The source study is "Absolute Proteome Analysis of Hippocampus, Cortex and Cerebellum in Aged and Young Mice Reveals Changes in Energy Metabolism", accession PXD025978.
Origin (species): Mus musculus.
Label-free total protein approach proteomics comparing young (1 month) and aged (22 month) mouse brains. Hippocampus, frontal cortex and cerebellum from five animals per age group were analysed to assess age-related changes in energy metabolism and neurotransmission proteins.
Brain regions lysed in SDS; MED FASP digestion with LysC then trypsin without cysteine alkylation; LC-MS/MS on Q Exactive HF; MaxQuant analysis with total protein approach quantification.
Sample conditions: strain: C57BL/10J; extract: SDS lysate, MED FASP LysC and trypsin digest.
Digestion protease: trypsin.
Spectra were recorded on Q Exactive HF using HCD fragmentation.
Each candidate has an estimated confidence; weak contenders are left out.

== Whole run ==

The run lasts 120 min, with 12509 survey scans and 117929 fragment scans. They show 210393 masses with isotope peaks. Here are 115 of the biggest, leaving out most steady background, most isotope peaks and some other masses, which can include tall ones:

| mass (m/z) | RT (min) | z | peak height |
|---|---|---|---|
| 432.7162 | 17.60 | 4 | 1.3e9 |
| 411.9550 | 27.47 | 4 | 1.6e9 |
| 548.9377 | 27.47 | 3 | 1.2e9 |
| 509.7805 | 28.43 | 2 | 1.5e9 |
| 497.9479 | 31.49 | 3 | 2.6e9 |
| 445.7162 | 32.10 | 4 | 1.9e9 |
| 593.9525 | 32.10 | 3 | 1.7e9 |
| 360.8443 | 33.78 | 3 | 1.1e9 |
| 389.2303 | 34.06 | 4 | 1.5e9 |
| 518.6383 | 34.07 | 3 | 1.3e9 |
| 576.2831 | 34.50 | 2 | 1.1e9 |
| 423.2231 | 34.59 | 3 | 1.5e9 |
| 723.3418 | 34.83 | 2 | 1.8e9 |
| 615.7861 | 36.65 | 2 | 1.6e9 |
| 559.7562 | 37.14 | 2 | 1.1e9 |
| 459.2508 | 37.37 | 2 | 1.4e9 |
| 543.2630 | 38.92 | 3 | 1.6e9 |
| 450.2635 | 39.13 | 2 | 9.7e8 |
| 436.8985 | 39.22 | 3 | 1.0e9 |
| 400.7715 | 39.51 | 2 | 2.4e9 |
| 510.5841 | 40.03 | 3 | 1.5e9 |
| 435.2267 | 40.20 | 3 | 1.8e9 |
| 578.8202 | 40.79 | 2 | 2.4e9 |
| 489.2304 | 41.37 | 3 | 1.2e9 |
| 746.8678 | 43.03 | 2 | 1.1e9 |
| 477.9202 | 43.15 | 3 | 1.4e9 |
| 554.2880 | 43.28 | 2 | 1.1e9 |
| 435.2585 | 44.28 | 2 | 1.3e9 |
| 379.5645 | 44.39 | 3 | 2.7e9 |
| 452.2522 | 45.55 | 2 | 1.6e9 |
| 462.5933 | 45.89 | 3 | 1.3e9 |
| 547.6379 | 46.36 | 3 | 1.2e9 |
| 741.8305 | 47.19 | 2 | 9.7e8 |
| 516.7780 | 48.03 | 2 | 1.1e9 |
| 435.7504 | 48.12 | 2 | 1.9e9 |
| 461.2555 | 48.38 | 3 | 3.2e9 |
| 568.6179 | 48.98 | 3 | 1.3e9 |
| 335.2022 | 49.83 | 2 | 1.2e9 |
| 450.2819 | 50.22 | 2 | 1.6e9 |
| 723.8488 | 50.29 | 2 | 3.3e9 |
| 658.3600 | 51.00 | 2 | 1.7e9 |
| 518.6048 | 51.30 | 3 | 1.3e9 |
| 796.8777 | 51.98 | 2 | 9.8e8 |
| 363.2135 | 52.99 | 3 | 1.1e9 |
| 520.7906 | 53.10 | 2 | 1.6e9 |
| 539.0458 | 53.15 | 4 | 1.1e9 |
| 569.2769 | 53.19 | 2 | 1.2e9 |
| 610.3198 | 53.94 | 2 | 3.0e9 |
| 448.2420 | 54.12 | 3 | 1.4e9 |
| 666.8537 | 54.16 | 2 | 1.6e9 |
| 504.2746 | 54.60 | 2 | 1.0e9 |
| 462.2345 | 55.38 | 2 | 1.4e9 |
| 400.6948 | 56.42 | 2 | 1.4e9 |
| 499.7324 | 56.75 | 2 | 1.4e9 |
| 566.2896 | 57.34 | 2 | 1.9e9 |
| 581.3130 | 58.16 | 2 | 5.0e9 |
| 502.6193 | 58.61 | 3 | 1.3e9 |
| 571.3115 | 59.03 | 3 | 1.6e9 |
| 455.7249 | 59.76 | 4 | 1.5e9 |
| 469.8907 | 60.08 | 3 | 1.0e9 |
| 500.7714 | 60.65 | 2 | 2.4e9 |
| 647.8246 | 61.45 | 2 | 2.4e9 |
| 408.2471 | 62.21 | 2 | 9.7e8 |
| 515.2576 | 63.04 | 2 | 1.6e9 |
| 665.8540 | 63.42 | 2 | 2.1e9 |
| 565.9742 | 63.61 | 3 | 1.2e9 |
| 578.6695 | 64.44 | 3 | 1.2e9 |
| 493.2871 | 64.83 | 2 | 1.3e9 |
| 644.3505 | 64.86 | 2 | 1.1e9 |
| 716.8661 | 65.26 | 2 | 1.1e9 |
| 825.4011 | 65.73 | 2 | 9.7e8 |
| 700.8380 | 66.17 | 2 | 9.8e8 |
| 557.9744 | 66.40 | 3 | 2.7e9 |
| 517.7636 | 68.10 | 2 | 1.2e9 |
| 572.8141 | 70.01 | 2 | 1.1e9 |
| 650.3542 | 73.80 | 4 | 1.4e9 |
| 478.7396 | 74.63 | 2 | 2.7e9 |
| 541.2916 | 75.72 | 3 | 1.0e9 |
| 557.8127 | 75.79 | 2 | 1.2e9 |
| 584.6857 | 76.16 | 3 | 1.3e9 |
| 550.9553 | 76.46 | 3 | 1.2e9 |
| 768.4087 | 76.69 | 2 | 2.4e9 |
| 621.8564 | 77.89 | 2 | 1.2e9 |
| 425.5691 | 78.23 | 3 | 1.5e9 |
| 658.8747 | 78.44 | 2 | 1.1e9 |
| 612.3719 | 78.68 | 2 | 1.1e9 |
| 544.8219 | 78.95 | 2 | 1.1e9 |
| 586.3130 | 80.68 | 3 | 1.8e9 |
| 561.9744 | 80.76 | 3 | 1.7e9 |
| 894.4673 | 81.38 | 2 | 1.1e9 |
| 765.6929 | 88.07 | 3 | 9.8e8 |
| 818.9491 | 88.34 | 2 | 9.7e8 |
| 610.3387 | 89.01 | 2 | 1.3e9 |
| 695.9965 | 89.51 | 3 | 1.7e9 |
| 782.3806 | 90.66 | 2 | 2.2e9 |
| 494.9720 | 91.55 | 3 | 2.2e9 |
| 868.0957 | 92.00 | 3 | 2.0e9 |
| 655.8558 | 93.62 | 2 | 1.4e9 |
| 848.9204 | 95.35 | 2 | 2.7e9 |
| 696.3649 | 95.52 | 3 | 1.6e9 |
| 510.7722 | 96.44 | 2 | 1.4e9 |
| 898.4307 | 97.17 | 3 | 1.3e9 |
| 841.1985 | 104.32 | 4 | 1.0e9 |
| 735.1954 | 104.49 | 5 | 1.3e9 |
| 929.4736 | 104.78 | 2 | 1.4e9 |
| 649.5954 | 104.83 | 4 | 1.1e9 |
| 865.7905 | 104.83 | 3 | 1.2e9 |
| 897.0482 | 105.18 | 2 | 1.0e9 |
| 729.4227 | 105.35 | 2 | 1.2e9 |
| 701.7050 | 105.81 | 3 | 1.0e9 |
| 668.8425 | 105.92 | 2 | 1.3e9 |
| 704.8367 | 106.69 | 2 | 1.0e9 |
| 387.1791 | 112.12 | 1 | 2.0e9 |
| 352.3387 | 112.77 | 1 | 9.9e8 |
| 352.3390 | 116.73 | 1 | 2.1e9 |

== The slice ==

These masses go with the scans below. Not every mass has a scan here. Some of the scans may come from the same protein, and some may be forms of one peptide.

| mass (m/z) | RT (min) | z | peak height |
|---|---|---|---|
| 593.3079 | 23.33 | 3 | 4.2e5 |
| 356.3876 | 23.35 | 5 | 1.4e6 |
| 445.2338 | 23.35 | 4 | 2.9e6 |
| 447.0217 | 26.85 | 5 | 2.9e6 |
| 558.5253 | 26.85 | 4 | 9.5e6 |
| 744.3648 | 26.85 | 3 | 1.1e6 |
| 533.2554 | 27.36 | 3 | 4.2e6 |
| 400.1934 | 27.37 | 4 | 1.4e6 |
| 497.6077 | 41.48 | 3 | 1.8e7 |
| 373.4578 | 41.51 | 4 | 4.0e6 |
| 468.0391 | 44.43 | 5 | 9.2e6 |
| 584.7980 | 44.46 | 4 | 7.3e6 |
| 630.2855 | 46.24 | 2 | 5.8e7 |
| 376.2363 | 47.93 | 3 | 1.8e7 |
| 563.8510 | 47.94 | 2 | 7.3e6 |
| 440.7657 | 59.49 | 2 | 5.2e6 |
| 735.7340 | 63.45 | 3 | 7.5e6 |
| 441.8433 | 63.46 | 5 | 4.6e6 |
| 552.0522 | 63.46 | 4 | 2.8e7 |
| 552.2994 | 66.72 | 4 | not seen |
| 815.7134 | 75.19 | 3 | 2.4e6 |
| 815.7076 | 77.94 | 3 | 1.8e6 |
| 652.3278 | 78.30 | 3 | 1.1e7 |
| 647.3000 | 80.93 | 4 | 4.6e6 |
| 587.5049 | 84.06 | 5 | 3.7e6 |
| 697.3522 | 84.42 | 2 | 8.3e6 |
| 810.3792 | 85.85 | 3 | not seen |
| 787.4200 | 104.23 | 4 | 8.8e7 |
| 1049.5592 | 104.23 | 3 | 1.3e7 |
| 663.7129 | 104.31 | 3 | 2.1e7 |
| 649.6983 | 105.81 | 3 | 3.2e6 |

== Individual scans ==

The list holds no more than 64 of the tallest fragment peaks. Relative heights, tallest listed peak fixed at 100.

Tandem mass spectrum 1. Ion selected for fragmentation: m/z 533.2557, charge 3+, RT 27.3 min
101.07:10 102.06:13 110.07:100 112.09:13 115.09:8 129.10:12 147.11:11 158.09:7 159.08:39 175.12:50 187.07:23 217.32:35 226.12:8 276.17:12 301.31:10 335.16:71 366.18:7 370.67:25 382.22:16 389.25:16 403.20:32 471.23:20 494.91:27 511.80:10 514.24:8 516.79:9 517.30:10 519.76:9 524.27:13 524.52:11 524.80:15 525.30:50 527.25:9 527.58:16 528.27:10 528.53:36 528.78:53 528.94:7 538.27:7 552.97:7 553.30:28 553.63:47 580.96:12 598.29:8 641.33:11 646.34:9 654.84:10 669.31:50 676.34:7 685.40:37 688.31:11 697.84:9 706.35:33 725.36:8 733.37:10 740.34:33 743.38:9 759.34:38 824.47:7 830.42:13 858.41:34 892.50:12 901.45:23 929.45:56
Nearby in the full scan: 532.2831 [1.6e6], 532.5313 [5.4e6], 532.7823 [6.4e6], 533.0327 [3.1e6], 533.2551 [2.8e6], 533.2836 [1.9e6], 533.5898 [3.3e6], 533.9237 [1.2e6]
Candidate peptides:
  DACLREAVAHENNR 0.99
Identified fragments: 175.12 y1 +R, 403.20 y3 +NN, 669.31 y5 +HE, 335.16 y5++, 740.34 y6 +A, 370.67 y6++, 654.84 y11++, 706.35 y12++ +C, 471.23 y12+++, 494.91 y13+++ +A, 187.07 b2 +DA, 688.31 b6, 759.34 b7 +A, 858.41 b8 +V, 929.45 b9 +A, 598.29 b11++ +HE, 158.09 y1-NH3, 159.08 a2, 830.42 a8, 901.45 a9, 527.25 parent-H2O+++, 527.58 parent-NH3+++, 102.06 E immonium, 110.07 H immonium, 112.09 R-NH3 immonium

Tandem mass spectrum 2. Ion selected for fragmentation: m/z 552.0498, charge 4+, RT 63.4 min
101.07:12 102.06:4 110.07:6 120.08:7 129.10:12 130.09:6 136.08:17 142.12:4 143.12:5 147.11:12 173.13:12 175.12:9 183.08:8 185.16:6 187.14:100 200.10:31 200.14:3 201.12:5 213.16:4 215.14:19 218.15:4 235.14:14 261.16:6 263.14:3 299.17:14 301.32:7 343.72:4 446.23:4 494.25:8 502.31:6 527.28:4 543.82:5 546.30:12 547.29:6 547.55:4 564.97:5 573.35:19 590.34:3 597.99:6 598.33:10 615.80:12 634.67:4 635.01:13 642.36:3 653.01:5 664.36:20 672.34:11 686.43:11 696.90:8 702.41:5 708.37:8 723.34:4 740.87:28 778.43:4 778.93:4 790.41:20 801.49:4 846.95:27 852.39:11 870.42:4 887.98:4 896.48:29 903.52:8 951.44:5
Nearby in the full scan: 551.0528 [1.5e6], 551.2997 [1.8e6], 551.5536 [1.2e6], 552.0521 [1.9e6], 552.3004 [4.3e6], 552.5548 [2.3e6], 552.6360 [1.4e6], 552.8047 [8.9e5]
Candidate peptides:
  TIAQVLVHLHRNDYVAAER 0.90
Identified fragments: 175.12 y1 +R, 446.23 y4 +AAE, 708.37 y6 +YV, 615.80 y10++, 672.34 y11++ +L, 740.87 y12++ +H, 494.25 y12+++, 790.41 y13++ +V, 527.28 y13+++, 846.95 y14++ +L, 564.97 y14+++, 896.48 y15++ +V, 597.99 y15+++, 664.36 y17+++ +AQ, 215.14 b2 +TI, 887.98 y15-NH3++, 187.14 a2, 547.55 parent-H2O++++, 185.16 internal-VL-CO, 200.10 internal-AQ, 213.16 internal-VL, 235.14 internal-YV-CO, 263.14 internal-YV, 299.17 internal-AQV, 101.07 Q immonium, 102.06 E immonium, 110.07 H immonium, 136.08 Y immonium, 598.33 y15+++ 13C

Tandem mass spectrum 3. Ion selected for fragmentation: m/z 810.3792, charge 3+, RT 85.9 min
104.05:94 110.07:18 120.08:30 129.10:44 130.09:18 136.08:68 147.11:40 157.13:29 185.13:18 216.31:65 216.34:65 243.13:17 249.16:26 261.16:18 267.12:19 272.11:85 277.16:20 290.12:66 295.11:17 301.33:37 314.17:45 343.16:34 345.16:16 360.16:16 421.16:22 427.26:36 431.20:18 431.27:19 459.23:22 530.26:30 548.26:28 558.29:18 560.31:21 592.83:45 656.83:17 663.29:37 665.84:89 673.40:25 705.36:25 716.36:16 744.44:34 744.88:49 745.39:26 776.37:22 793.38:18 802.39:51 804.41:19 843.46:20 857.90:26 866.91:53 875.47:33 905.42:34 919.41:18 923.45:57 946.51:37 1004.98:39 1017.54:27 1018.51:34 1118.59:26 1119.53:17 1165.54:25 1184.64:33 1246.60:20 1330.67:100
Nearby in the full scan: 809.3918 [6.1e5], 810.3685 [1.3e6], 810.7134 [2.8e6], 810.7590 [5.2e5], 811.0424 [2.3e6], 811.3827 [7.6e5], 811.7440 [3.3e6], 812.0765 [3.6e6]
Candidate peptides:
  ASMMYLEN(deam)GTPDTAAMALERAGK 0.99
Identified fragments: 147.11 y1 +K, 431.27 y4 +RAG, 560.31 y5 +E, 673.40 y6 +L, 744.44 y7 +A, 875.47 y8 +M, 946.51 y9 +A, 1017.54 y10 +A, 1118.59 y11 +T, 1330.67 y13 +PD, 665.84 y13++, 716.36 y14++ +T, 744.88 y15++ +G, 802.39 y16++ +N(deam), 866.91 y17++ +E, 923.45 y18++ +L, 1004.98 y19++ +Y, 290.12 b3 +ASM, 421.16 b4 +M, 129.10 y1-H2O, 130.09 y1-NH3, 656.83 y13-H2O++, 793.38 y16-H2O++, 857.90 y17-H2O++, 272.11 b3-H2O, 157.13 internal-AL-CO, 185.13 internal-AL, 243.13 internal-LE, 249.16 internal-YL-CO, 267.12 internal-MY-CO, 277.16 internal-YL, 295.11 internal-MY, 314.17 internal-ALE, 345.16 internal-AAMA, 104.05 M immonium, 136.08 Y immonium

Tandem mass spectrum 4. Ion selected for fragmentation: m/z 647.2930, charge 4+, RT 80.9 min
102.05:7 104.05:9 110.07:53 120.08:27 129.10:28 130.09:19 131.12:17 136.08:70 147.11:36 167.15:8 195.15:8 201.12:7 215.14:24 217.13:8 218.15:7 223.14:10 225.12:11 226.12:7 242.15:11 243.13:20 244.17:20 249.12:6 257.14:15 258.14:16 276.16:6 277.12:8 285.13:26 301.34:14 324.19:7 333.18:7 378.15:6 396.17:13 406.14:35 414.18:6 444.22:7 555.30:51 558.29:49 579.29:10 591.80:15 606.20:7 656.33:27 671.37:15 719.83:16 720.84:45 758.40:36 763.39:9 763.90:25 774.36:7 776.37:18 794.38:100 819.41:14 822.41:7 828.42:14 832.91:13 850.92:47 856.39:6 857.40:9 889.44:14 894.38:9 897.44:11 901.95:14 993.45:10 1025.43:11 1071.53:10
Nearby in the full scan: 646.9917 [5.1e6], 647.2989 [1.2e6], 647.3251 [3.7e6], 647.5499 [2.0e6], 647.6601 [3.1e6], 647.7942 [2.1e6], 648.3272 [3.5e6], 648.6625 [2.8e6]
Candidate peptides: no reliable match

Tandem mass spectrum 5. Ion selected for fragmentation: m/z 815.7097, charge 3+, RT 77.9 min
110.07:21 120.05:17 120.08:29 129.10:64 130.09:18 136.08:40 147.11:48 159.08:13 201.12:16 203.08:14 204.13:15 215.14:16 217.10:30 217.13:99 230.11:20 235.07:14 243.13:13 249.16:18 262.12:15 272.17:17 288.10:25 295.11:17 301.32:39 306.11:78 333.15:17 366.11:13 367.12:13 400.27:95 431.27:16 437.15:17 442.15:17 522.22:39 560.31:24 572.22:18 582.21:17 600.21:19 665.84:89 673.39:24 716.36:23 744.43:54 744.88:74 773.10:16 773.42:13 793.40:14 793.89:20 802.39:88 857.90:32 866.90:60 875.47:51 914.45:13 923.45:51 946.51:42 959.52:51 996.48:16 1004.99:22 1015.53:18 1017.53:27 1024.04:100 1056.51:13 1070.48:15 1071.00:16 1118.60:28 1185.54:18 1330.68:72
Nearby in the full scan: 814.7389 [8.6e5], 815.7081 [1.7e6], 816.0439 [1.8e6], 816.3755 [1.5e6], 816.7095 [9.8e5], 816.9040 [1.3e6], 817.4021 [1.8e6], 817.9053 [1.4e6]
Relative to scan 3, this peptide measures about 15.99 Da heavier. Shared peaks include that scan's y13, y13++, y14++, y15++, y16++, y17++, y18++ and y19++. Moved by the same mass: that scan's b3 to 306.11, b4 to 437.15.
Candidate peptides:
  ASM(ox)MYLEN(deam)GTPDTAAMALERAGK 0.98
Identified fragments: 147.11 y1 +K, 204.13 y2 +G, 431.27 y4 +RA, 560.31 y5 +E, 673.39 y6 +L, 744.43 y7 +A, 875.47 y8 +M, 946.51 y9 +A, 1017.53 y10 +A, 1118.60 y11 +T, 1330.68 y13 +PD, 665.84 y13++, 716.36 y14++ +T, 744.88 y15++ +G, 802.39 y16++ +N(deam), 866.90 y17++ +E, 923.45 y18++ +L, 1004.99 y19++ +Y, 159.08 b2 +AS, 306.11 b3 +M(ox), 437.15 b4 +M, 600.21 b5 +Y, 129.10 y1-H2O, 130.09 y1-NH3, 793.89 y16-NH3++, 857.90 y17-H2O++, 914.45 y18-H2O++, 996.48 y19-NH3++, 288.10 b3-H2O, 582.21 b5-H2O, 572.22 a5, 203.08 internal-AM, 215.14 internal-LE-CO, 235.07 internal-SM(ox), 243.13 internal-LE, 295.11 internal-MY, 366.11 internal-SM(ox)M, 442.15 internal-M(ox)MY, 136.08 Y immonium

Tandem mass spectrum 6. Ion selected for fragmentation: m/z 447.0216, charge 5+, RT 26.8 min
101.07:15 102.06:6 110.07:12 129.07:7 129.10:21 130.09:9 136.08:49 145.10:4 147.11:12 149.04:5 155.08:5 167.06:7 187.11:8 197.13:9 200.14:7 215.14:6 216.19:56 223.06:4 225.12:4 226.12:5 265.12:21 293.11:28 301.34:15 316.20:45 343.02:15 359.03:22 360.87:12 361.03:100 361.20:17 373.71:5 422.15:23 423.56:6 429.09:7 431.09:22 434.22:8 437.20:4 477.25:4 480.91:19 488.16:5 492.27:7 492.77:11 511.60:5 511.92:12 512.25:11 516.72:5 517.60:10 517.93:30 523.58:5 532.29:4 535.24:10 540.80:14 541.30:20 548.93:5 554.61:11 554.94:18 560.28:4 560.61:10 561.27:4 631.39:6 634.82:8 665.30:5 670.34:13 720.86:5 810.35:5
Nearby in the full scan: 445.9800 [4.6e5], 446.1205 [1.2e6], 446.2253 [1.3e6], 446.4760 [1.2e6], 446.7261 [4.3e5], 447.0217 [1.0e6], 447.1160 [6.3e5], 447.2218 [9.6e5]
Candidate peptides:
  YEELQQTAGRHGDDLRNTK 0.99
Identified fragments: 147.11 y1 +K, 631.39 y5, 316.20 y5++, 373.71 y6++ +D, 634.82 y11++, 423.56 y11+++, 670.34 y12++ +A, 720.86 y13++ +T, 480.91 y13+++, 293.11 b2 +YE, 422.15 b3 +E, 535.24 b4 +L, 129.10 y1-H2O, 130.09 y1-NH3, 265.12 a2, 101.07 Q immonium, 102.06 E immonium, 110.07 H immonium, 136.08 Y immonium

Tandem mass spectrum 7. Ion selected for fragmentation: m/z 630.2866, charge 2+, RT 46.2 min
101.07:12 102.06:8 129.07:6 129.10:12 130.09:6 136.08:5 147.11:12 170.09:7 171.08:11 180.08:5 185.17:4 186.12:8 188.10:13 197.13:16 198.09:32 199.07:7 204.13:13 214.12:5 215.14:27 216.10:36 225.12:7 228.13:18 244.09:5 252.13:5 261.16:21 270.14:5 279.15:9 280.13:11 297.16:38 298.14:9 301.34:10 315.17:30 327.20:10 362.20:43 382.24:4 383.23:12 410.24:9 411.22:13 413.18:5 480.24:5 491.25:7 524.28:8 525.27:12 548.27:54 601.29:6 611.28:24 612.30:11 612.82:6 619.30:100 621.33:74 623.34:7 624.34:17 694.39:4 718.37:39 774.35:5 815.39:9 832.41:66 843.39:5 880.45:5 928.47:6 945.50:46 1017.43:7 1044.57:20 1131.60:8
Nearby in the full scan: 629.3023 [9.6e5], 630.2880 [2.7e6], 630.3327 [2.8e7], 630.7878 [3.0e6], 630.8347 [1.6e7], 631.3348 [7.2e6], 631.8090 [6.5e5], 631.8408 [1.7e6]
Candidate peptides:
  EIENYPTCYK 0.90
Identified fragments: 147.11 y1 +K, 413.18 y3 +CY, 611.28 y5 +PT, 774.35 y6 +Y, 1017.43 y8 +EN, 129.10 y1-H2O, 130.09 y1-NH3, 225.12 b2-H2O, 102.06 a1, 215.14 a2, 136.08 Y immonium
Likely co-fragmented peptide: QSVLNVAGETGGK (2+), giving 204.13 y2, 216.10 b2, 261.16 y3, 315.17 b3, 362.20 y4, 491.25 y5, 548.27 y6, 619.30 y7, 718.37 y8, 832.41 y9, 945.50 y10, 1044.57 y11, 1131.60 y12

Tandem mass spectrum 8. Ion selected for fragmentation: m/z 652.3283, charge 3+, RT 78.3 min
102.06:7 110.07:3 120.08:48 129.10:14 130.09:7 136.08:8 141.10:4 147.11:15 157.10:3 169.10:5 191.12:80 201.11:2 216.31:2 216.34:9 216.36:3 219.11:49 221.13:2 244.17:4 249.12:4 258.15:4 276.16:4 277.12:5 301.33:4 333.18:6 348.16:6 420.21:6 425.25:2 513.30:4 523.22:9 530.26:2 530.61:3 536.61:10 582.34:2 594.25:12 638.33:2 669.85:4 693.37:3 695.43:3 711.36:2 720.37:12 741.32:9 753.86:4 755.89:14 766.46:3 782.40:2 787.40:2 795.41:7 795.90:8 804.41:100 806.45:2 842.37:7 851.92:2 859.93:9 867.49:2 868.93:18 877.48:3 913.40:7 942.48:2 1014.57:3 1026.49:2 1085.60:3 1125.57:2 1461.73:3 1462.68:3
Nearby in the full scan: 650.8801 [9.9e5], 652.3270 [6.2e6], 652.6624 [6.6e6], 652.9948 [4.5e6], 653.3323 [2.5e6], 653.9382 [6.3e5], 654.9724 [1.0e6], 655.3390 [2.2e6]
Candidate peptides:
  AFEPATGRVIATFACSGEK 0.99
Identified fragments: 147.11 y1 +K, 276.16 y2 +E, 333.18 y3 +G, 420.21 y4 +S, 523.22 y5 +C, 594.25 y6 +A, 741.32 y7 +F, 842.37 y8 +T, 913.40 y9 +A, 1026.49 y10 +I, 1125.57 y11 +V, 669.85 y13++ +GR, 720.37 y14++ +T, 755.89 y15++ +A, 804.41 y16++ +P, 536.61 y16+++, 868.93 y17++ +E, 942.48 y18++ +F, 219.11 b2 +AF, 348.16 b3 +E, 129.10 y1-H2O, 130.09 y1-NH3, 258.15 y2-H2O, 711.36 y14-H2O++, 795.41 y16-H2O++, 795.90 y16-NH3++, 859.93 y17-H2O++, 201.11 b2-H2O, 191.12 a2, 141.10 internal-PA-CO, 169.10 internal-PA, 221.13 internal-TF-CO, 249.12 internal-TF, 277.12 internal-FE, 582.34 internal-PATGRV, 102.06 E immonium, 120.08 F immonium

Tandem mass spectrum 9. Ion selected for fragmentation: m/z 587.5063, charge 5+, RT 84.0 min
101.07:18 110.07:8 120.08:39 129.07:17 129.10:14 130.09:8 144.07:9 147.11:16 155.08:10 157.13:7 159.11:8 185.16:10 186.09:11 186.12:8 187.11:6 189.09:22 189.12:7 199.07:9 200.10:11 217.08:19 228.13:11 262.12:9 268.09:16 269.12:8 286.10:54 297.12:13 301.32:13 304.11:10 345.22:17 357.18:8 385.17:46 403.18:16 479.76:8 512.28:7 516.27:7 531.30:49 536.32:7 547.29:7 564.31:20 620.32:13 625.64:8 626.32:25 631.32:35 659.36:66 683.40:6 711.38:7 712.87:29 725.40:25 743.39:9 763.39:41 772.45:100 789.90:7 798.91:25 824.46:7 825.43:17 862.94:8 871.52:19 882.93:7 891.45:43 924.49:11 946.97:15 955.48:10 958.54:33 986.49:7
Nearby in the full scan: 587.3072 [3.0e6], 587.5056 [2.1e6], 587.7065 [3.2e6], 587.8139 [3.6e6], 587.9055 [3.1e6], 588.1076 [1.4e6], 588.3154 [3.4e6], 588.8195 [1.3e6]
Candidate peptides:
  AGAPPGLFNVVQGGAATGQFLCHHREVAK picked at isotope +1 0.99
Identified fragments: 147.11 y1 +K, 159.11 y3++ +VA, 620.32 y10++, 712.87 y12++ +GQ, 763.39 y13++ +T, 798.91 y14++ +A, 862.94 y16++ +GA, 891.45 y17++ +G, 955.48 y18++ +Q, 129.07 b2 +AG, 200.10 b3 +A, 564.31 b7, 711.38 b8 +F, 825.43 b9 +N, 924.49 b10 +V, 129.10 y1-H2O, 130.09 y1-NH3, 789.90 y14-H2O++, 882.93 y17-NH3++, 946.97 y18-NH3++, 101.07 a2, 536.32 a7, 186.09 internal-GGA, 512.28 internal-PPGLF, 110.07 H immonium, 120.08 F immonium

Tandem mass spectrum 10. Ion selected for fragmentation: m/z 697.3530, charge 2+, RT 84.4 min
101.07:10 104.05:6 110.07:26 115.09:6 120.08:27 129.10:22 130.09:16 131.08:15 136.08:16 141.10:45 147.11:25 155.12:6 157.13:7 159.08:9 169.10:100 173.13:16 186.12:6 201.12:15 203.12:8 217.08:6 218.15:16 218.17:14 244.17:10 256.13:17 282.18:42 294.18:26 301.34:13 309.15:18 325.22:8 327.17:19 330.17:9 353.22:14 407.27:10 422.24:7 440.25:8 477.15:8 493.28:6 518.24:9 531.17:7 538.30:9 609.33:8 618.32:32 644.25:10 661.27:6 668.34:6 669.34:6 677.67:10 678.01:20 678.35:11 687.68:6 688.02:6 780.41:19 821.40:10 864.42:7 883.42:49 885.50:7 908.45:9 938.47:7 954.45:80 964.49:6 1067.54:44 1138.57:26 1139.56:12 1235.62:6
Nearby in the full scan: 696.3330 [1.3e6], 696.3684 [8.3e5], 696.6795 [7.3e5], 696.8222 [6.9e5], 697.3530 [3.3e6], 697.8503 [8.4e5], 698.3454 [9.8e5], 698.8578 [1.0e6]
Candidate peptides:
  SAPALACGNAMIFK 0.99
Identified fragments: 147.11 y1 +K, 294.18 y2 +F, 407.27 y3 +I, 538.30 y4 +M, 780.41 y7 +GNA, 883.42 y8 +C, 954.45 y9 +A, 1067.54 y10 +L, 1138.57 y11 +A, 1235.62 y12 +P, 618.32 y12++, 159.08 b2 +SA, 256.13 b3 +P, 327.17 b4 +A, 440.25 b5 +L, 129.10 y1-H2O, 130.09 y1-NH3, 309.15 b4-H2O, 422.24 b5-H2O, 493.28 b6-H2O, 131.08 a2, 141.10 internal-AP-CO, 169.10 internal-AP, 282.18 internal-PAL, 353.22 internal-APAL, 104.05 M immonium, 120.08 F immonium

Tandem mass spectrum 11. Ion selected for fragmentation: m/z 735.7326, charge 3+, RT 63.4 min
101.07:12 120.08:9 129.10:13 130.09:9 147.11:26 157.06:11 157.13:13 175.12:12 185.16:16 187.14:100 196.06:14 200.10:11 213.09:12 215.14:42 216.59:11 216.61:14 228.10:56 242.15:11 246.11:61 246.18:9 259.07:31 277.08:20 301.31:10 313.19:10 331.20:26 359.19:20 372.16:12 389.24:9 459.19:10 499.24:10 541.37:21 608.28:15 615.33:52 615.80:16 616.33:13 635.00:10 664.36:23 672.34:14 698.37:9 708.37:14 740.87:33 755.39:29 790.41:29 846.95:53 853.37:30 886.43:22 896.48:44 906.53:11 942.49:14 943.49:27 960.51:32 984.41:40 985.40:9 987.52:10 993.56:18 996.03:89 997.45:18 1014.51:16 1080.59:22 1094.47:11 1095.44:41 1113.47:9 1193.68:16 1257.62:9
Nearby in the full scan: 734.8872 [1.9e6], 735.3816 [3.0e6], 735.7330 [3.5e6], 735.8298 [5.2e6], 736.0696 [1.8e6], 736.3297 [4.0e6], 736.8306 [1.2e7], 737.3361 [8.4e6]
Same neutral mass as scan 2, at another charge and at about the same time. Recurring here: scan 2's y6, y10++, y11++, y12++, y13++, y14++, y15++ and y17+++.
Candidate peptides:
  TIAQVLVHLHRNDYVAAER 0.99
Identified fragments: 175.12 y1 +R, 708.37 y6, 615.80 y10++, 672.34 y11++ +L, 740.87 y12++ +H, 790.41 y13++ +V, 846.95 y14++ +L, 896.48 y15++ +V, 960.51 y16++ +Q, 996.03 y17++ +A, 664.36 y17+++, 215.14 b2 +TI, 987.52 y17-NH3++, 187.14 a2, 242.15 internal-VAA, 313.19 internal-IAQ, 101.07 Q immonium

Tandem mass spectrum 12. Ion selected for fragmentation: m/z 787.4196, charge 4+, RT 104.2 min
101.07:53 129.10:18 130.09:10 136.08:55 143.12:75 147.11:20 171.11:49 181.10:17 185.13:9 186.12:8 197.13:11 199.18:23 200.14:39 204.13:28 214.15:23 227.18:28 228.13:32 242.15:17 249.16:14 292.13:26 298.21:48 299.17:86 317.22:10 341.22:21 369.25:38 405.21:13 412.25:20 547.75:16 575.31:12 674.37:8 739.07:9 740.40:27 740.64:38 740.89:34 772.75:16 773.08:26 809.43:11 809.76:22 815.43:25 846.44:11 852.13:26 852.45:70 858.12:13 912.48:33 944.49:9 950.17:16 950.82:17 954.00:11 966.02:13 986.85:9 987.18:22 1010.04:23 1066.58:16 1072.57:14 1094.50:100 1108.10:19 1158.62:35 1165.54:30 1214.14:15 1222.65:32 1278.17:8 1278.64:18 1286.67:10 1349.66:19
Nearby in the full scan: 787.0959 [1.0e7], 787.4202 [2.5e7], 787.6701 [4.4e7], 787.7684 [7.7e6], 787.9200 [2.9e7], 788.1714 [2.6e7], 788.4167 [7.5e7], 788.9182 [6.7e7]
Candidate peptides:
  AVQLYQQTANVFENEERLRQAVELLGK 0.90
Identified fragments: 147.11 y1 +K, 204.13 y2 +G, 317.22 y3 +L, 966.02 y16++, 1072.57 y18++ +NV, 1108.10 y19++ +A, 739.07 y19+++, 1158.62 y20++ +T, 772.75 y20+++, 1222.65 y21++ +Q, 815.43 y21+++, 1286.67 y22++ +Q, 858.12 y22+++, 912.48 y23+++ +Y, 950.17 y24+++ +L, 171.11 b2 +AV, 299.17 b3 +Q, 412.25 b4 +L, 129.10 y1-H2O, 130.09 y1-NH3, 186.12 y2-H2O, 1214.14 y21-NH3++, 1278.17 y22-NH3++, 143.12 a2, 341.22 internal-VQL, 405.21 internal-QLY, 101.07 Q immonium, 136.08 Y immonium, 773.08 y20+++ 13C
Likely co-fragmented peptide: ILALAPTFEMNPMK (2+), giving 227.18 b2, 298.21 b3, 1094.50 y9, 1165.54 y10, 1349.66 y12

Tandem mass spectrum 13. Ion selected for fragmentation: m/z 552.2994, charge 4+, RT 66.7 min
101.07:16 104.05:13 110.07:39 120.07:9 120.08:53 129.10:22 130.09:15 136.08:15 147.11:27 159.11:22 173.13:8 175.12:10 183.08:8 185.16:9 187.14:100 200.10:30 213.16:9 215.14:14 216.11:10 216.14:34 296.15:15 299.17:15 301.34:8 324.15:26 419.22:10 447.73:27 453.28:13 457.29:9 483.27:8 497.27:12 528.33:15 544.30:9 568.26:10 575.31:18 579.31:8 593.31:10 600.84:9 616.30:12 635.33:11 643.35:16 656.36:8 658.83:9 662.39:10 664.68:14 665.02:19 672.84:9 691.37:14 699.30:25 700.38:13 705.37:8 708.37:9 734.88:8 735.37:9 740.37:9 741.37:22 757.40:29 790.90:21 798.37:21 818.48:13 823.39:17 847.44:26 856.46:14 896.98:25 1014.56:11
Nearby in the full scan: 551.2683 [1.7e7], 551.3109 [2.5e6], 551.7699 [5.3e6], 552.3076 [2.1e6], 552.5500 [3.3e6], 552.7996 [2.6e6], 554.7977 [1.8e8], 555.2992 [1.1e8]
Against scan 11, the neutral mass is about 0.99 Da heavier. Shared peaks include scan 11's b2, y1 and y6. Moved by the same mass, divided by the ion's charge: that scan's y10++ to 616.30, y11++ to 672.84, y12++ to 741.37, y13++ to 790.90, y14++ to 847.44.
Candidate peptides:
  TIAQVLVHLHRN(deam)DYVAAER 0.95
Identified fragments: 175.12 y1 +R, 708.37 y6, 823.39 y7 +D, 616.30 y10++ +HRN(deam), 672.84 y11++ +L, 741.37 y12++ +H, 790.90 y13++ +V, 847.44 y14++ +L, 896.98 y15++ +V, 664.68 y17+++ +AQ, 215.14 b2 +TI, 187.14 a2, 299.17 internal-AQV, 101.07 Q immonium, 110.07 H immonium, 136.08 Y immonium, 665.02 y17+++ 13C

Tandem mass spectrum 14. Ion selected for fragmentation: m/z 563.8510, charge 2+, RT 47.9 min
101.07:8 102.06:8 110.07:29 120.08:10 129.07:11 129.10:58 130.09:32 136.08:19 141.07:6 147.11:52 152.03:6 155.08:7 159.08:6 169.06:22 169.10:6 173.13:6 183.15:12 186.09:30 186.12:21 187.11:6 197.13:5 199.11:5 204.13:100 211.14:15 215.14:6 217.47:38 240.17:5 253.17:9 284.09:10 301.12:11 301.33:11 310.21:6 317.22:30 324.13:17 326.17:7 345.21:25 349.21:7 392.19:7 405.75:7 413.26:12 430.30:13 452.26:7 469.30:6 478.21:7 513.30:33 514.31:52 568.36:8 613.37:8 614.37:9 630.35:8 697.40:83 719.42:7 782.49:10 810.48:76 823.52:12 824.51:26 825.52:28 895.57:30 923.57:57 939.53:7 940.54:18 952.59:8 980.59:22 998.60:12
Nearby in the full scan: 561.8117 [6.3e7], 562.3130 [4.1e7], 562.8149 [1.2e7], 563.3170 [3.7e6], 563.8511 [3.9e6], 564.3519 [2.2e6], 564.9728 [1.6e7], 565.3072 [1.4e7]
Against scan 12, the neutral mass is about 2019.96 Da lighter. Recurring here: scan 12's y1, y2 and y3.
Candidate peptides:
  LRQAVELLGK 0.99
Identified fragments: 147.11 y1 +K, 204.13 y2 +G, 317.22 y3 +L, 430.30 y4 +L, 568.36 b5, 697.40 b6 +E, 349.21 b6++, 810.48 b7 +L, 405.75 b7++, 923.57 b8 +L, 980.59 b9 +G, 129.10 y1-H2O, 130.09 y1-NH3, 186.12 y2-H2O, 187.11 y2-NH3, 253.17 b2-NH3, 452.26 b4-NH3, 782.49 a7, 895.57 a8, 952.59 a9, 101.07 Q immonium, 102.06 E immonium

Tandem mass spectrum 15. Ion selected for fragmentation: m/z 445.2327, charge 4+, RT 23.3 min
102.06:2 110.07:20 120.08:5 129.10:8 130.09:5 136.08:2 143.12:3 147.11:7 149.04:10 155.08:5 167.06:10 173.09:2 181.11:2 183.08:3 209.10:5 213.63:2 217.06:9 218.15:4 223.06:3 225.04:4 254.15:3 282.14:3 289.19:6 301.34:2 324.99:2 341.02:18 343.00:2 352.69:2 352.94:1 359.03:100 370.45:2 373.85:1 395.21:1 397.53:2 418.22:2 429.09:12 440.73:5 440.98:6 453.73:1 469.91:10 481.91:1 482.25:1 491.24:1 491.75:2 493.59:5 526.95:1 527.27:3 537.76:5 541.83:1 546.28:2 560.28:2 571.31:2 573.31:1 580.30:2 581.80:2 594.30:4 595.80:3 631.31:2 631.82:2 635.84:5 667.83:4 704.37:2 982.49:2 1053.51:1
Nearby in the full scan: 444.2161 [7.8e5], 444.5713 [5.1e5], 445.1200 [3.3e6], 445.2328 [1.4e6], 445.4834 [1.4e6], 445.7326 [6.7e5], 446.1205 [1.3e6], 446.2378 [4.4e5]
Candidate peptides:
  EAVAHENNRALFHAAK 0.99
Identified fragments: 147.11 y1 +K, 218.15 y2 +A, 289.19 y3 +A, 213.63 y4++ +H, 573.31 y5 +F, 571.31 y10++, 635.84 y11++ +E, 704.37 y12++ +H, 469.91 y12+++, 493.59 y13+++ +A, 370.45 y13++++, 395.21 y14++++ +V, 129.10 y1-H2O, 130.09 y1-NH3, 183.08 b2-H2O, 282.14 b3-H2O, 537.76 b10-H2O++, 594.30 b11-H2O++, 667.83 b12-H2O++, 102.06 a1, 173.09 a2, 440.73 parent-H2O++++, 440.98 parent-NH3++++, 110.07 H immonium, 120.08 F immonium

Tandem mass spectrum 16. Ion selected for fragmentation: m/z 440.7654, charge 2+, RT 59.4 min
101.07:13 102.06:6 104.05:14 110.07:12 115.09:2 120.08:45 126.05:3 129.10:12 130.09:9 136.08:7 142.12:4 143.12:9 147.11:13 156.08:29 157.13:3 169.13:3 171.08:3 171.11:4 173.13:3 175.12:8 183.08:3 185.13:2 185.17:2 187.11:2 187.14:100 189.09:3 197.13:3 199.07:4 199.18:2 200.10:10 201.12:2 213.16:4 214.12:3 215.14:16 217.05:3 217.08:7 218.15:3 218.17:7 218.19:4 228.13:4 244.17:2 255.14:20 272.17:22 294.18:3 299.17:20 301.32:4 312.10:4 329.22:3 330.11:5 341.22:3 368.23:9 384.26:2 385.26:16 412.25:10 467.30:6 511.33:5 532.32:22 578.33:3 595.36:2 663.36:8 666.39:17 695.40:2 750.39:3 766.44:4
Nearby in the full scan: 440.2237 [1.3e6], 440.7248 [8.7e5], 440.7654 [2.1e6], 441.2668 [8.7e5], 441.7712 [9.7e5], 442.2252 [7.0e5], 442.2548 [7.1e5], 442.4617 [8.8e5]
Candidate peptides:
  TIAQVLVH 0.99
Identified fragments: 156.08 y1 +H, 255.14 y2 +V, 368.23 y3 +L, 467.30 y4 +V, 595.36 y5 +Q, 666.39 y6 +A, 215.14 b2 +TI, 578.33 y5-NH3, 197.13 b2-H2O, 187.14 a2, 299.17 internal-AQV, 341.22 internal-QVL, 412.25 internal-IAQV, 101.07 Q immonium, 110.07 H immonium

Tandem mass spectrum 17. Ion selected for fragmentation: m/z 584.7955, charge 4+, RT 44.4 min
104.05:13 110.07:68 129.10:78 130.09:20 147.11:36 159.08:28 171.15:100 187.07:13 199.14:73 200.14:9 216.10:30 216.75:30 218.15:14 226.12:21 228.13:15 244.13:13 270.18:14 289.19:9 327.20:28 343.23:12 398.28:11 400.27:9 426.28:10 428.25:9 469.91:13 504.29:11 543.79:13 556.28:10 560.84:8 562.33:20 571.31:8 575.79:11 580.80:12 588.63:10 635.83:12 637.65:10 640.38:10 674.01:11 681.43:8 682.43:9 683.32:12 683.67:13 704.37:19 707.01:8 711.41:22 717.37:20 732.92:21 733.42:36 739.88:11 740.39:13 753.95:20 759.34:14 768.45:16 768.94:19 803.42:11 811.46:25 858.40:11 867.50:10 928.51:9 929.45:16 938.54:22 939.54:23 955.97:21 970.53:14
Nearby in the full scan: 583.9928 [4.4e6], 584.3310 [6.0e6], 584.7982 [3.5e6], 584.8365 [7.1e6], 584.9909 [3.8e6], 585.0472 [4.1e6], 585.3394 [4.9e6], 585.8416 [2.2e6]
Against scan 15, the neutral mass is about 558.25 Da heavier. Recurring here: that scan's y1, y2, y3, y10++, y11++, y12++ and y12+++.
Candidate peptides:
  DACLREAVAHENNRALFHAAK 0.99
Identified fragments: 147.11 y1 +K, 218.15 y2 +A, 289.19 y3 +A, 571.31 y10++, 635.83 y11++ +E, 704.37 y12++ +H, 469.91 y12+++, 739.88 y13++ +A, 717.37 y19+++, 187.07 b2 +DA, 759.34 b7, 858.40 b8 +V, 929.45 b9 +A, 588.63 b16+++, 955.97 b17++ +F, 637.65 b17+++, 707.01 b19+++ +HA, 129.10 y1-H2O, 130.09 y1-NH3, 200.14 y2-H2O, 556.28 y5-NH3, 159.08 a2, 110.07 H immonium, 740.39 y13++ 13C

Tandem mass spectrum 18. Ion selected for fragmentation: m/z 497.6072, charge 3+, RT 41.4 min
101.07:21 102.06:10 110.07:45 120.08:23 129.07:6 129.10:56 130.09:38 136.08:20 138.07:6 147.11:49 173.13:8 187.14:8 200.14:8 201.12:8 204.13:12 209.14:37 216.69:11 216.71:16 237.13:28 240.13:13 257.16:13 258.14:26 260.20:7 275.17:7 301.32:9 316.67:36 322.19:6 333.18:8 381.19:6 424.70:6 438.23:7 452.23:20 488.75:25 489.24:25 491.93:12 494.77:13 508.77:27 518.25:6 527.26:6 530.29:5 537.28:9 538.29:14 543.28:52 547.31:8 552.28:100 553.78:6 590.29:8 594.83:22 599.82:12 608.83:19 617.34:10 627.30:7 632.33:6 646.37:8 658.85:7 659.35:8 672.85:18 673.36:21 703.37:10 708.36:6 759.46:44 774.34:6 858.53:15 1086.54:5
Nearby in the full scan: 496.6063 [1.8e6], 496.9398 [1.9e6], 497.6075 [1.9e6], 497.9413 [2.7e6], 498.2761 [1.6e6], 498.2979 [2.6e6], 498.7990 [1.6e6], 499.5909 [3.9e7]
Candidate peptides:
  GRRFDEAALSIQK 0.99
Identified fragments: 147.11 y1 +K, 275.17 y2 +Q, 632.33 b5, 316.67 b5++, 381.19 b6++ +E, 452.23 b8++ +AA, 508.77 b9++ +L, 552.28 b10++ +S, 608.83 b11++ +I, 672.85 b12++ +Q, 129.10 y1-H2O, 130.09 y1-NH3, 257.16 y2-H2O, 258.14 y2-NH3, 1086.54 b10-NH3, 543.28 b10-H2O++, 599.82 b11-H2O++, 491.93 parent-NH3+++, 173.13 internal-LS-CO, 201.12 internal-LS, 101.07 Q immonium, 102.06 E immonium, 120.08 F immonium, 673.36 b12++ 13C
Likely co-fragmented peptide: HVLVTLGEK (2+), giving 237.13 b2, 333.18 y3, 547.31 y5, 759.46 y7, 858.53 y8

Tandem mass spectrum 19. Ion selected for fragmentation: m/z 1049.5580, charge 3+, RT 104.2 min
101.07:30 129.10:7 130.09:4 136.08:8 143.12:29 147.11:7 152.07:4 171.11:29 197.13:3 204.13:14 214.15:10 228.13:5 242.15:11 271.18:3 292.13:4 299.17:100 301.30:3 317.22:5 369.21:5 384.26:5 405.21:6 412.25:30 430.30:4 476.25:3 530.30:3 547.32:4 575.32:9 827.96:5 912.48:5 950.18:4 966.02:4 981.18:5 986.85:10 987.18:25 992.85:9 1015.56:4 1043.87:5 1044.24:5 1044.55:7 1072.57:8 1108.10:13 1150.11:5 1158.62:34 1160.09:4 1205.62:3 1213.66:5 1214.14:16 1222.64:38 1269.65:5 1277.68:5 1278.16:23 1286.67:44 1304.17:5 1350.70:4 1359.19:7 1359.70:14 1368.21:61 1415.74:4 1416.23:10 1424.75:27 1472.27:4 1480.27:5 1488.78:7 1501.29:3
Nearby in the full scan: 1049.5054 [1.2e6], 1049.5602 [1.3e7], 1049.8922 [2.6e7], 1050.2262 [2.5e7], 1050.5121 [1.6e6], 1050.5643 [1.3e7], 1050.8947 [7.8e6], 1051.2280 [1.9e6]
The same neutral mass as scan 12, in a different charge state and at about the same time. Recurring here: scan 12's y3, y16++, y18++, y19++, y20++, y21++, y22++ and y24+++.
Candidate peptides:
  AVQLYQQTANVFENEERLRQAVELLGK 0.99
Identified fragments: 147.11 y1 +K, 204.13 y2 +G, 317.22 y3 +L, 430.30 y4 +L, 827.96 y14++, 966.02 y16++ +FE, 1015.56 y17++ +V, 1072.57 y18++ +N, 1108.10 y19++ +A, 1158.62 y20++ +T, 1222.64 y21++ +Q, 1286.67 y22++ +Q, 1368.21 y23++ +Y, 1424.75 y24++ +L, 950.18 y24+++, 1488.78 y25++ +Q, 992.85 y25+++, 171.11 b2 +AV, 299.17 b3 +Q, 412.25 b4 +L, 575.32 b5 +Y, 1359.19 b23++, 1415.74 b24++ +L, 1472.27 b25++ +L, 129.10 y1-H2O, 130.09 y1-NH3, 1150.11 y20-NH3++, 1214.14 y21-NH3++, 1277.68 y22-H2O++, 1278.16 y22-NH3++, 1359.70 y23-NH3++, 1416.23 y24-NH3++, 1480.27 y25-NH3++, 143.12 a2, 271.18 a3, 384.26 a4, 547.32 a5, 214.15 internal-QL-CO, 228.13 internal-VQ, 242.15 internal-QL, 292.13 internal-YQ, 405.21 internal-QLY, 101.07 Q immonium, 136.08 Y immonium

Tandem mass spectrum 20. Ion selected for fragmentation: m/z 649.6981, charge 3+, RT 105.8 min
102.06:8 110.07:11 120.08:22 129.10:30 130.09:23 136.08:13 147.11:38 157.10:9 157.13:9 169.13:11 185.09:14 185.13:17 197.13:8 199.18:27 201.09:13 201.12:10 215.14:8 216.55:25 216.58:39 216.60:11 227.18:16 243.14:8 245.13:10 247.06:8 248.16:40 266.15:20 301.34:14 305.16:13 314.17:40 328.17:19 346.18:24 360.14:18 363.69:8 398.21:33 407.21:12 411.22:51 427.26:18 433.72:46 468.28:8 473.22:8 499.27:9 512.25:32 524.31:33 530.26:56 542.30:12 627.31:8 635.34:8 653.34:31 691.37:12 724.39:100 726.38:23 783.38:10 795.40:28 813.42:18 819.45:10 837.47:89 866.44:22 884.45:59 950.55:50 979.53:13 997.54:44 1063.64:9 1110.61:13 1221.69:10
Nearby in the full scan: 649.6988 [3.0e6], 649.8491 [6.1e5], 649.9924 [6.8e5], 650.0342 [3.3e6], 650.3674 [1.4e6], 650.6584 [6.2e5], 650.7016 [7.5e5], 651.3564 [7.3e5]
Candidate peptides:
  PSPFTPVSALLLAEIYTK 0.99
Identified fragments: 147.11 y1 +K, 248.16 y2 +T, 411.22 y3 +Y, 524.31 y4 +I, 653.34 y5 +E, 724.39 y6 +A, 837.47 y7 +L, 950.55 y8 +L, 1063.64 y9 +L, 1221.69 y11 +SA, 185.09 b2 +PS, 530.26 b5 +PFT, 627.31 b6 +P, 726.38 b7 +V, 813.42 b8 +S, 884.45 b9 +A, 997.54 b10 +L, 1110.61 b11 +L, 129.10 y1-H2O, 130.09 y1-NH3, 635.34 y5-H2O, 819.45 y7-H2O, 512.25 b5-H2O, 795.40 b8-H2O, 866.44 b9-H2O, 979.53 b10-H2O, 157.10 a2, 157.13 internal-AL-CO, 169.13 internal-PV-CO, 185.13 internal-AL, 197.13 internal-PV, 199.18 internal-LL-CO, 201.09 internal-AE, 215.14 internal-EI-CO, 227.18 internal-LL, 243.14 internal-EI, 245.13 internal-PF, 314.17 internal-LAE, 328.17 internal-PFT-H2O, 346.18 internal-PFT, 427.26 internal-LLAE, 468.28 internal-PVSAL, 542.30 internal-PFTPV, 102.06 E immonium, 120.08 F immonium, 136.08 Y immonium

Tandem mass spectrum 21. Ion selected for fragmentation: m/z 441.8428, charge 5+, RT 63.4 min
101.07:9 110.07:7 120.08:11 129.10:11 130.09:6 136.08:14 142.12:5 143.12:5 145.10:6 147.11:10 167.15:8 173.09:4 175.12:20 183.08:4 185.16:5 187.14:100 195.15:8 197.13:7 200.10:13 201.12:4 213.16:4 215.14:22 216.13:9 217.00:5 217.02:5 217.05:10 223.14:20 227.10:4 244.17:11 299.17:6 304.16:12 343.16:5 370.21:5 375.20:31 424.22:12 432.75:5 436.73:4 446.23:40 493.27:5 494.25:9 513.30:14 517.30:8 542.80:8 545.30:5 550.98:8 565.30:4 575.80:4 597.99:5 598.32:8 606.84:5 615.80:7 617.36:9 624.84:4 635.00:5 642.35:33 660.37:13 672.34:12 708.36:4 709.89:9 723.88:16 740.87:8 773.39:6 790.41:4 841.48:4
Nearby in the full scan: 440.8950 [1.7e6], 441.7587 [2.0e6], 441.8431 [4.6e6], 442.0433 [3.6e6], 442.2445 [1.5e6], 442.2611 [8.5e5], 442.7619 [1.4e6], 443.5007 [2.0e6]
Same neutral mass as scan 11, at another charge and at about the same time. The peaks in common include scan 11's b2, y1, y6, y10++, y11++, y12++ and y13++.
Candidate peptides:
  TIAQVLVHLHRNDYVAAER 0.99
Identified fragments: 175.12 y1 +R, 304.16 y2 +E, 375.20 y3 +A, 446.23 y4 +A, 545.30 y5 +V, 708.36 y6 +Y, 615.80 y10++, 672.34 y11++ +L, 740.87 y12++ +H, 494.25 y12+++, 790.41 y13++ +V, 597.99 y15+++ +VL, 215.14 b2 +TI, 513.30 b5 +AQV, 197.13 b2-H2O, 187.14 a2, 185.16 internal-VL-CO, 200.10 internal-AQ, 213.16 internal-VL, 299.17 internal-AQV, 101.07 Q immonium, 110.07 H immonium, 136.08 Y immonium

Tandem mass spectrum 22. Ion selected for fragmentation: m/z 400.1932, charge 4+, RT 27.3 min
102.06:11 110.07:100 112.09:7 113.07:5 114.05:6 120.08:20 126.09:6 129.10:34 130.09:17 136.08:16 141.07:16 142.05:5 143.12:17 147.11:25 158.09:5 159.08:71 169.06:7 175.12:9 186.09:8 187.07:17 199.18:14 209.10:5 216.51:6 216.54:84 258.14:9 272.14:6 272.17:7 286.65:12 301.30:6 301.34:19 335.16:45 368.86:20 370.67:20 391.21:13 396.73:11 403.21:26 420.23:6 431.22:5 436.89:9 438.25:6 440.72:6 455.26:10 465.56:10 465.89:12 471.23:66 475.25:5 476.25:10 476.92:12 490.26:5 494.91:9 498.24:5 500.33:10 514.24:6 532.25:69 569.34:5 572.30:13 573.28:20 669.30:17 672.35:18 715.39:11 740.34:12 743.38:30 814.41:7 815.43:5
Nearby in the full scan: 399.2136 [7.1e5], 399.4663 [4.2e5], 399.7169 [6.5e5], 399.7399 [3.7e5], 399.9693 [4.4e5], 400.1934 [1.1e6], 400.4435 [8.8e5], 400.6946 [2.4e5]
The same neutral mass as scan 1, in a different charge state and at about the same time. Recurring here: that scan's y1, y3, y5, y5++, y6, y6++, y12+++ and y13+++.
Candidate peptides:
  DACLREAVAHENNR 0.99
Identified fragments: 175.12 y1 +R, 403.21 y3 +NN, 532.25 y4 +E, 669.30 y5 +H, 335.16 y5++, 740.34 y6 +A, 370.67 y6++, 436.89 y11+++, 471.23 y12+++ +C, 494.91 y13+++ +A, 187.07 b2 +DA, 158.09 y1-NH3, 272.14 y2-NH3, 514.24 y4-H2O, 169.06 b2-H2O, 159.08 a2, 209.10 internal-AH, 102.06 E immonium, 110.07 H immonium, 112.09 R-NH3 immonium

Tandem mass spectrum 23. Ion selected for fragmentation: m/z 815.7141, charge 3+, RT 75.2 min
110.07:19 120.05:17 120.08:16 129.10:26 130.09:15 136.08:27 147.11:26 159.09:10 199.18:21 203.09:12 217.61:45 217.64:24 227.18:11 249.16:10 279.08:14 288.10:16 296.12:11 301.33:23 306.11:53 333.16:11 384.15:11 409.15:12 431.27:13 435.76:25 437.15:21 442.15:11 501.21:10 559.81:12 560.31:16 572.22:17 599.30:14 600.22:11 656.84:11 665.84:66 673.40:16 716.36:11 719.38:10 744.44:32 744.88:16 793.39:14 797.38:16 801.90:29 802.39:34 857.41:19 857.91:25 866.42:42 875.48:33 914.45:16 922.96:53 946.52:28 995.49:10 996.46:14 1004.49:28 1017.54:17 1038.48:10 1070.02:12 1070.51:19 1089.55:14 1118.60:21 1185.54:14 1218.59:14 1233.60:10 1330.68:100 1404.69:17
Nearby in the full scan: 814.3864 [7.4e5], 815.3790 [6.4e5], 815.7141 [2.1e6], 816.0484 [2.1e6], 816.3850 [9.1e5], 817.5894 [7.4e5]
Candidate peptides:
  ASM(ox)MYLENGTPDTAAMALERAGK picked at isotope +1 0.99
Identified fragments: 147.11 y1 +K, 431.27 y4 +RAG, 560.31 y5 +E, 673.40 y6 +L, 744.44 y7 +A, 875.48 y8 +M, 946.52 y9 +A, 1017.54 y10 +A, 1118.60 y11 +T, 559.81 y11++, 1330.68 y13 +PD, 665.84 y13++, 716.36 y14++ +T, 744.88 y15++ +G, 801.90 y16++ +N, 866.42 y17++ +E, 922.96 y18++ +L, 1004.49 y19++ +Y, 1070.02 y20++ +M, 306.11 b3 +ASM(ox), 437.15 b4 +M, 600.22 b5 +Y, 129.10 y1-H2O, 130.09 y1-NH3, 656.84 y13-H2O++, 793.39 y16-NH3++, 857.41 y17-H2O++, 857.91 y17-NH3++, 914.45 y18-NH3++, 995.49 y19-H2O++, 288.10 b3-H2O, 409.15 a4, 572.22 a5, 203.09 internal-AM, 279.08 internal-M(ox)M, 442.15 internal-M(ox)MY, 136.08 Y immonium, 802.39 y16++ 13C

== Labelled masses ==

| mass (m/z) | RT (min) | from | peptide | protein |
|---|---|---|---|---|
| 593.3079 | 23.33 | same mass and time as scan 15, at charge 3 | EAVAHENNRALFHAAK | Napg |
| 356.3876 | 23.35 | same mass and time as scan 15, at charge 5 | EAVAHENNRALFHAAK | Napg |
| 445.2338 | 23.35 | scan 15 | EAVAHENNRALFHAAK | Napg |
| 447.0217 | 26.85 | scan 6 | YEELQQTAGRHGDDLRNTK | Krt5 (or a close relative), a contaminant |
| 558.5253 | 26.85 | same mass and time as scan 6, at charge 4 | YEELQQTAGRHGDDLRNTK | Krt5 (or a close relative), a contaminant |
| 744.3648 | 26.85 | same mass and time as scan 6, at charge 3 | YEELQQTAGRHGDDLRNTK | Krt5 (or a close relative), a contaminant |
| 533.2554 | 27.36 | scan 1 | DACLREAVAHENNR | Napg |
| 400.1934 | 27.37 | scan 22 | DACLREAVAHENNR | Napg |
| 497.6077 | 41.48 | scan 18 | GRRFDEAALSIQK | Napg |
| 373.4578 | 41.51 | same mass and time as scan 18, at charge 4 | GRRFDEAALSIQK | Napg |
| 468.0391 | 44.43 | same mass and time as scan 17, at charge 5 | DACLREAVAHENNRALFHAAK | Napg |
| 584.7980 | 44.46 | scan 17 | DACLREAVAHENNRALFHAAK | Napg |
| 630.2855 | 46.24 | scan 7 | EIENYPTCYK | Napg |
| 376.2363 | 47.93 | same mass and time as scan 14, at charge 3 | LRQAVELLGK | Napg |
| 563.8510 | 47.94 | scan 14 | LRQAVELLGK | Napg |
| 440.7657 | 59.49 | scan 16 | TIAQVLVH | Napg |
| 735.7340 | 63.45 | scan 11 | TIAQVLVHLHRNDYVAAER | Napg |
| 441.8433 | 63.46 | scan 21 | TIAQVLVHLHRNDYVAAER | Napg |
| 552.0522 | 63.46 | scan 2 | TIAQVLVHLHRNDYVAAER | Napg |
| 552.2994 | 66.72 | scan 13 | TIAQVLVHLHRN(deam)DYVAAER | Napg |
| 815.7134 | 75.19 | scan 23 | ASM(ox)MYLENGTPDTAAMALERAGK picked at isotope +1 | Napg |
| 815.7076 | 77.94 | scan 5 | ASM(ox)MYLEN(deam)GTPDTAAMALERAGK | Napg |
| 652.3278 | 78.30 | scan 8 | AFEPATGRVIATFACSGEK | Aldh9a1 |
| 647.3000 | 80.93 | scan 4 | unknown | - |
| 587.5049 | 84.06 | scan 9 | AGAPPGLFNVVQGGAATGQFLCHHREVAK picked at isotope +1 | Aldh9a1 |
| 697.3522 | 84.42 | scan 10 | SAPALACGNAMIFK | Aldh9a1 |
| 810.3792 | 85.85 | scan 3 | ASMMYLEN(deam)GTPDTAAMALERAGK | Napg |
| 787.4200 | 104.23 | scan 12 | AVQLYQQTANVFENEERLRQAVELLGK | Napg |
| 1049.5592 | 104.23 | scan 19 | AVQLYQQTANVFENEERLRQAVELLGK | Napg |
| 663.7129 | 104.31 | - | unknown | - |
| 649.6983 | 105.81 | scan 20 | PSPFTPVSALLLAEIYTK | Aldh9a1 |

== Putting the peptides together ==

- Scans 1, 2, 3, 5, 7, 11, 12, 13, 14, 15, 16, 17, 18, 19, 21, 22 and 23: 10 peptides of Gamma-soluble NSF attachment protein (Napg, Q9CWZ7). These scans cover residues 56-76, 101-123, 133-159, 167-179, 186-195 and 197-215 of its 312 residues.
- Scans 8, 9, 10 and 20: 4 peptides of 4-trimethylaminobutyraldehyde dehydrogenase (Aldh9a1, Q9JLJ2). These scans cover residues 31-49 and 167-227 of its 494 residues.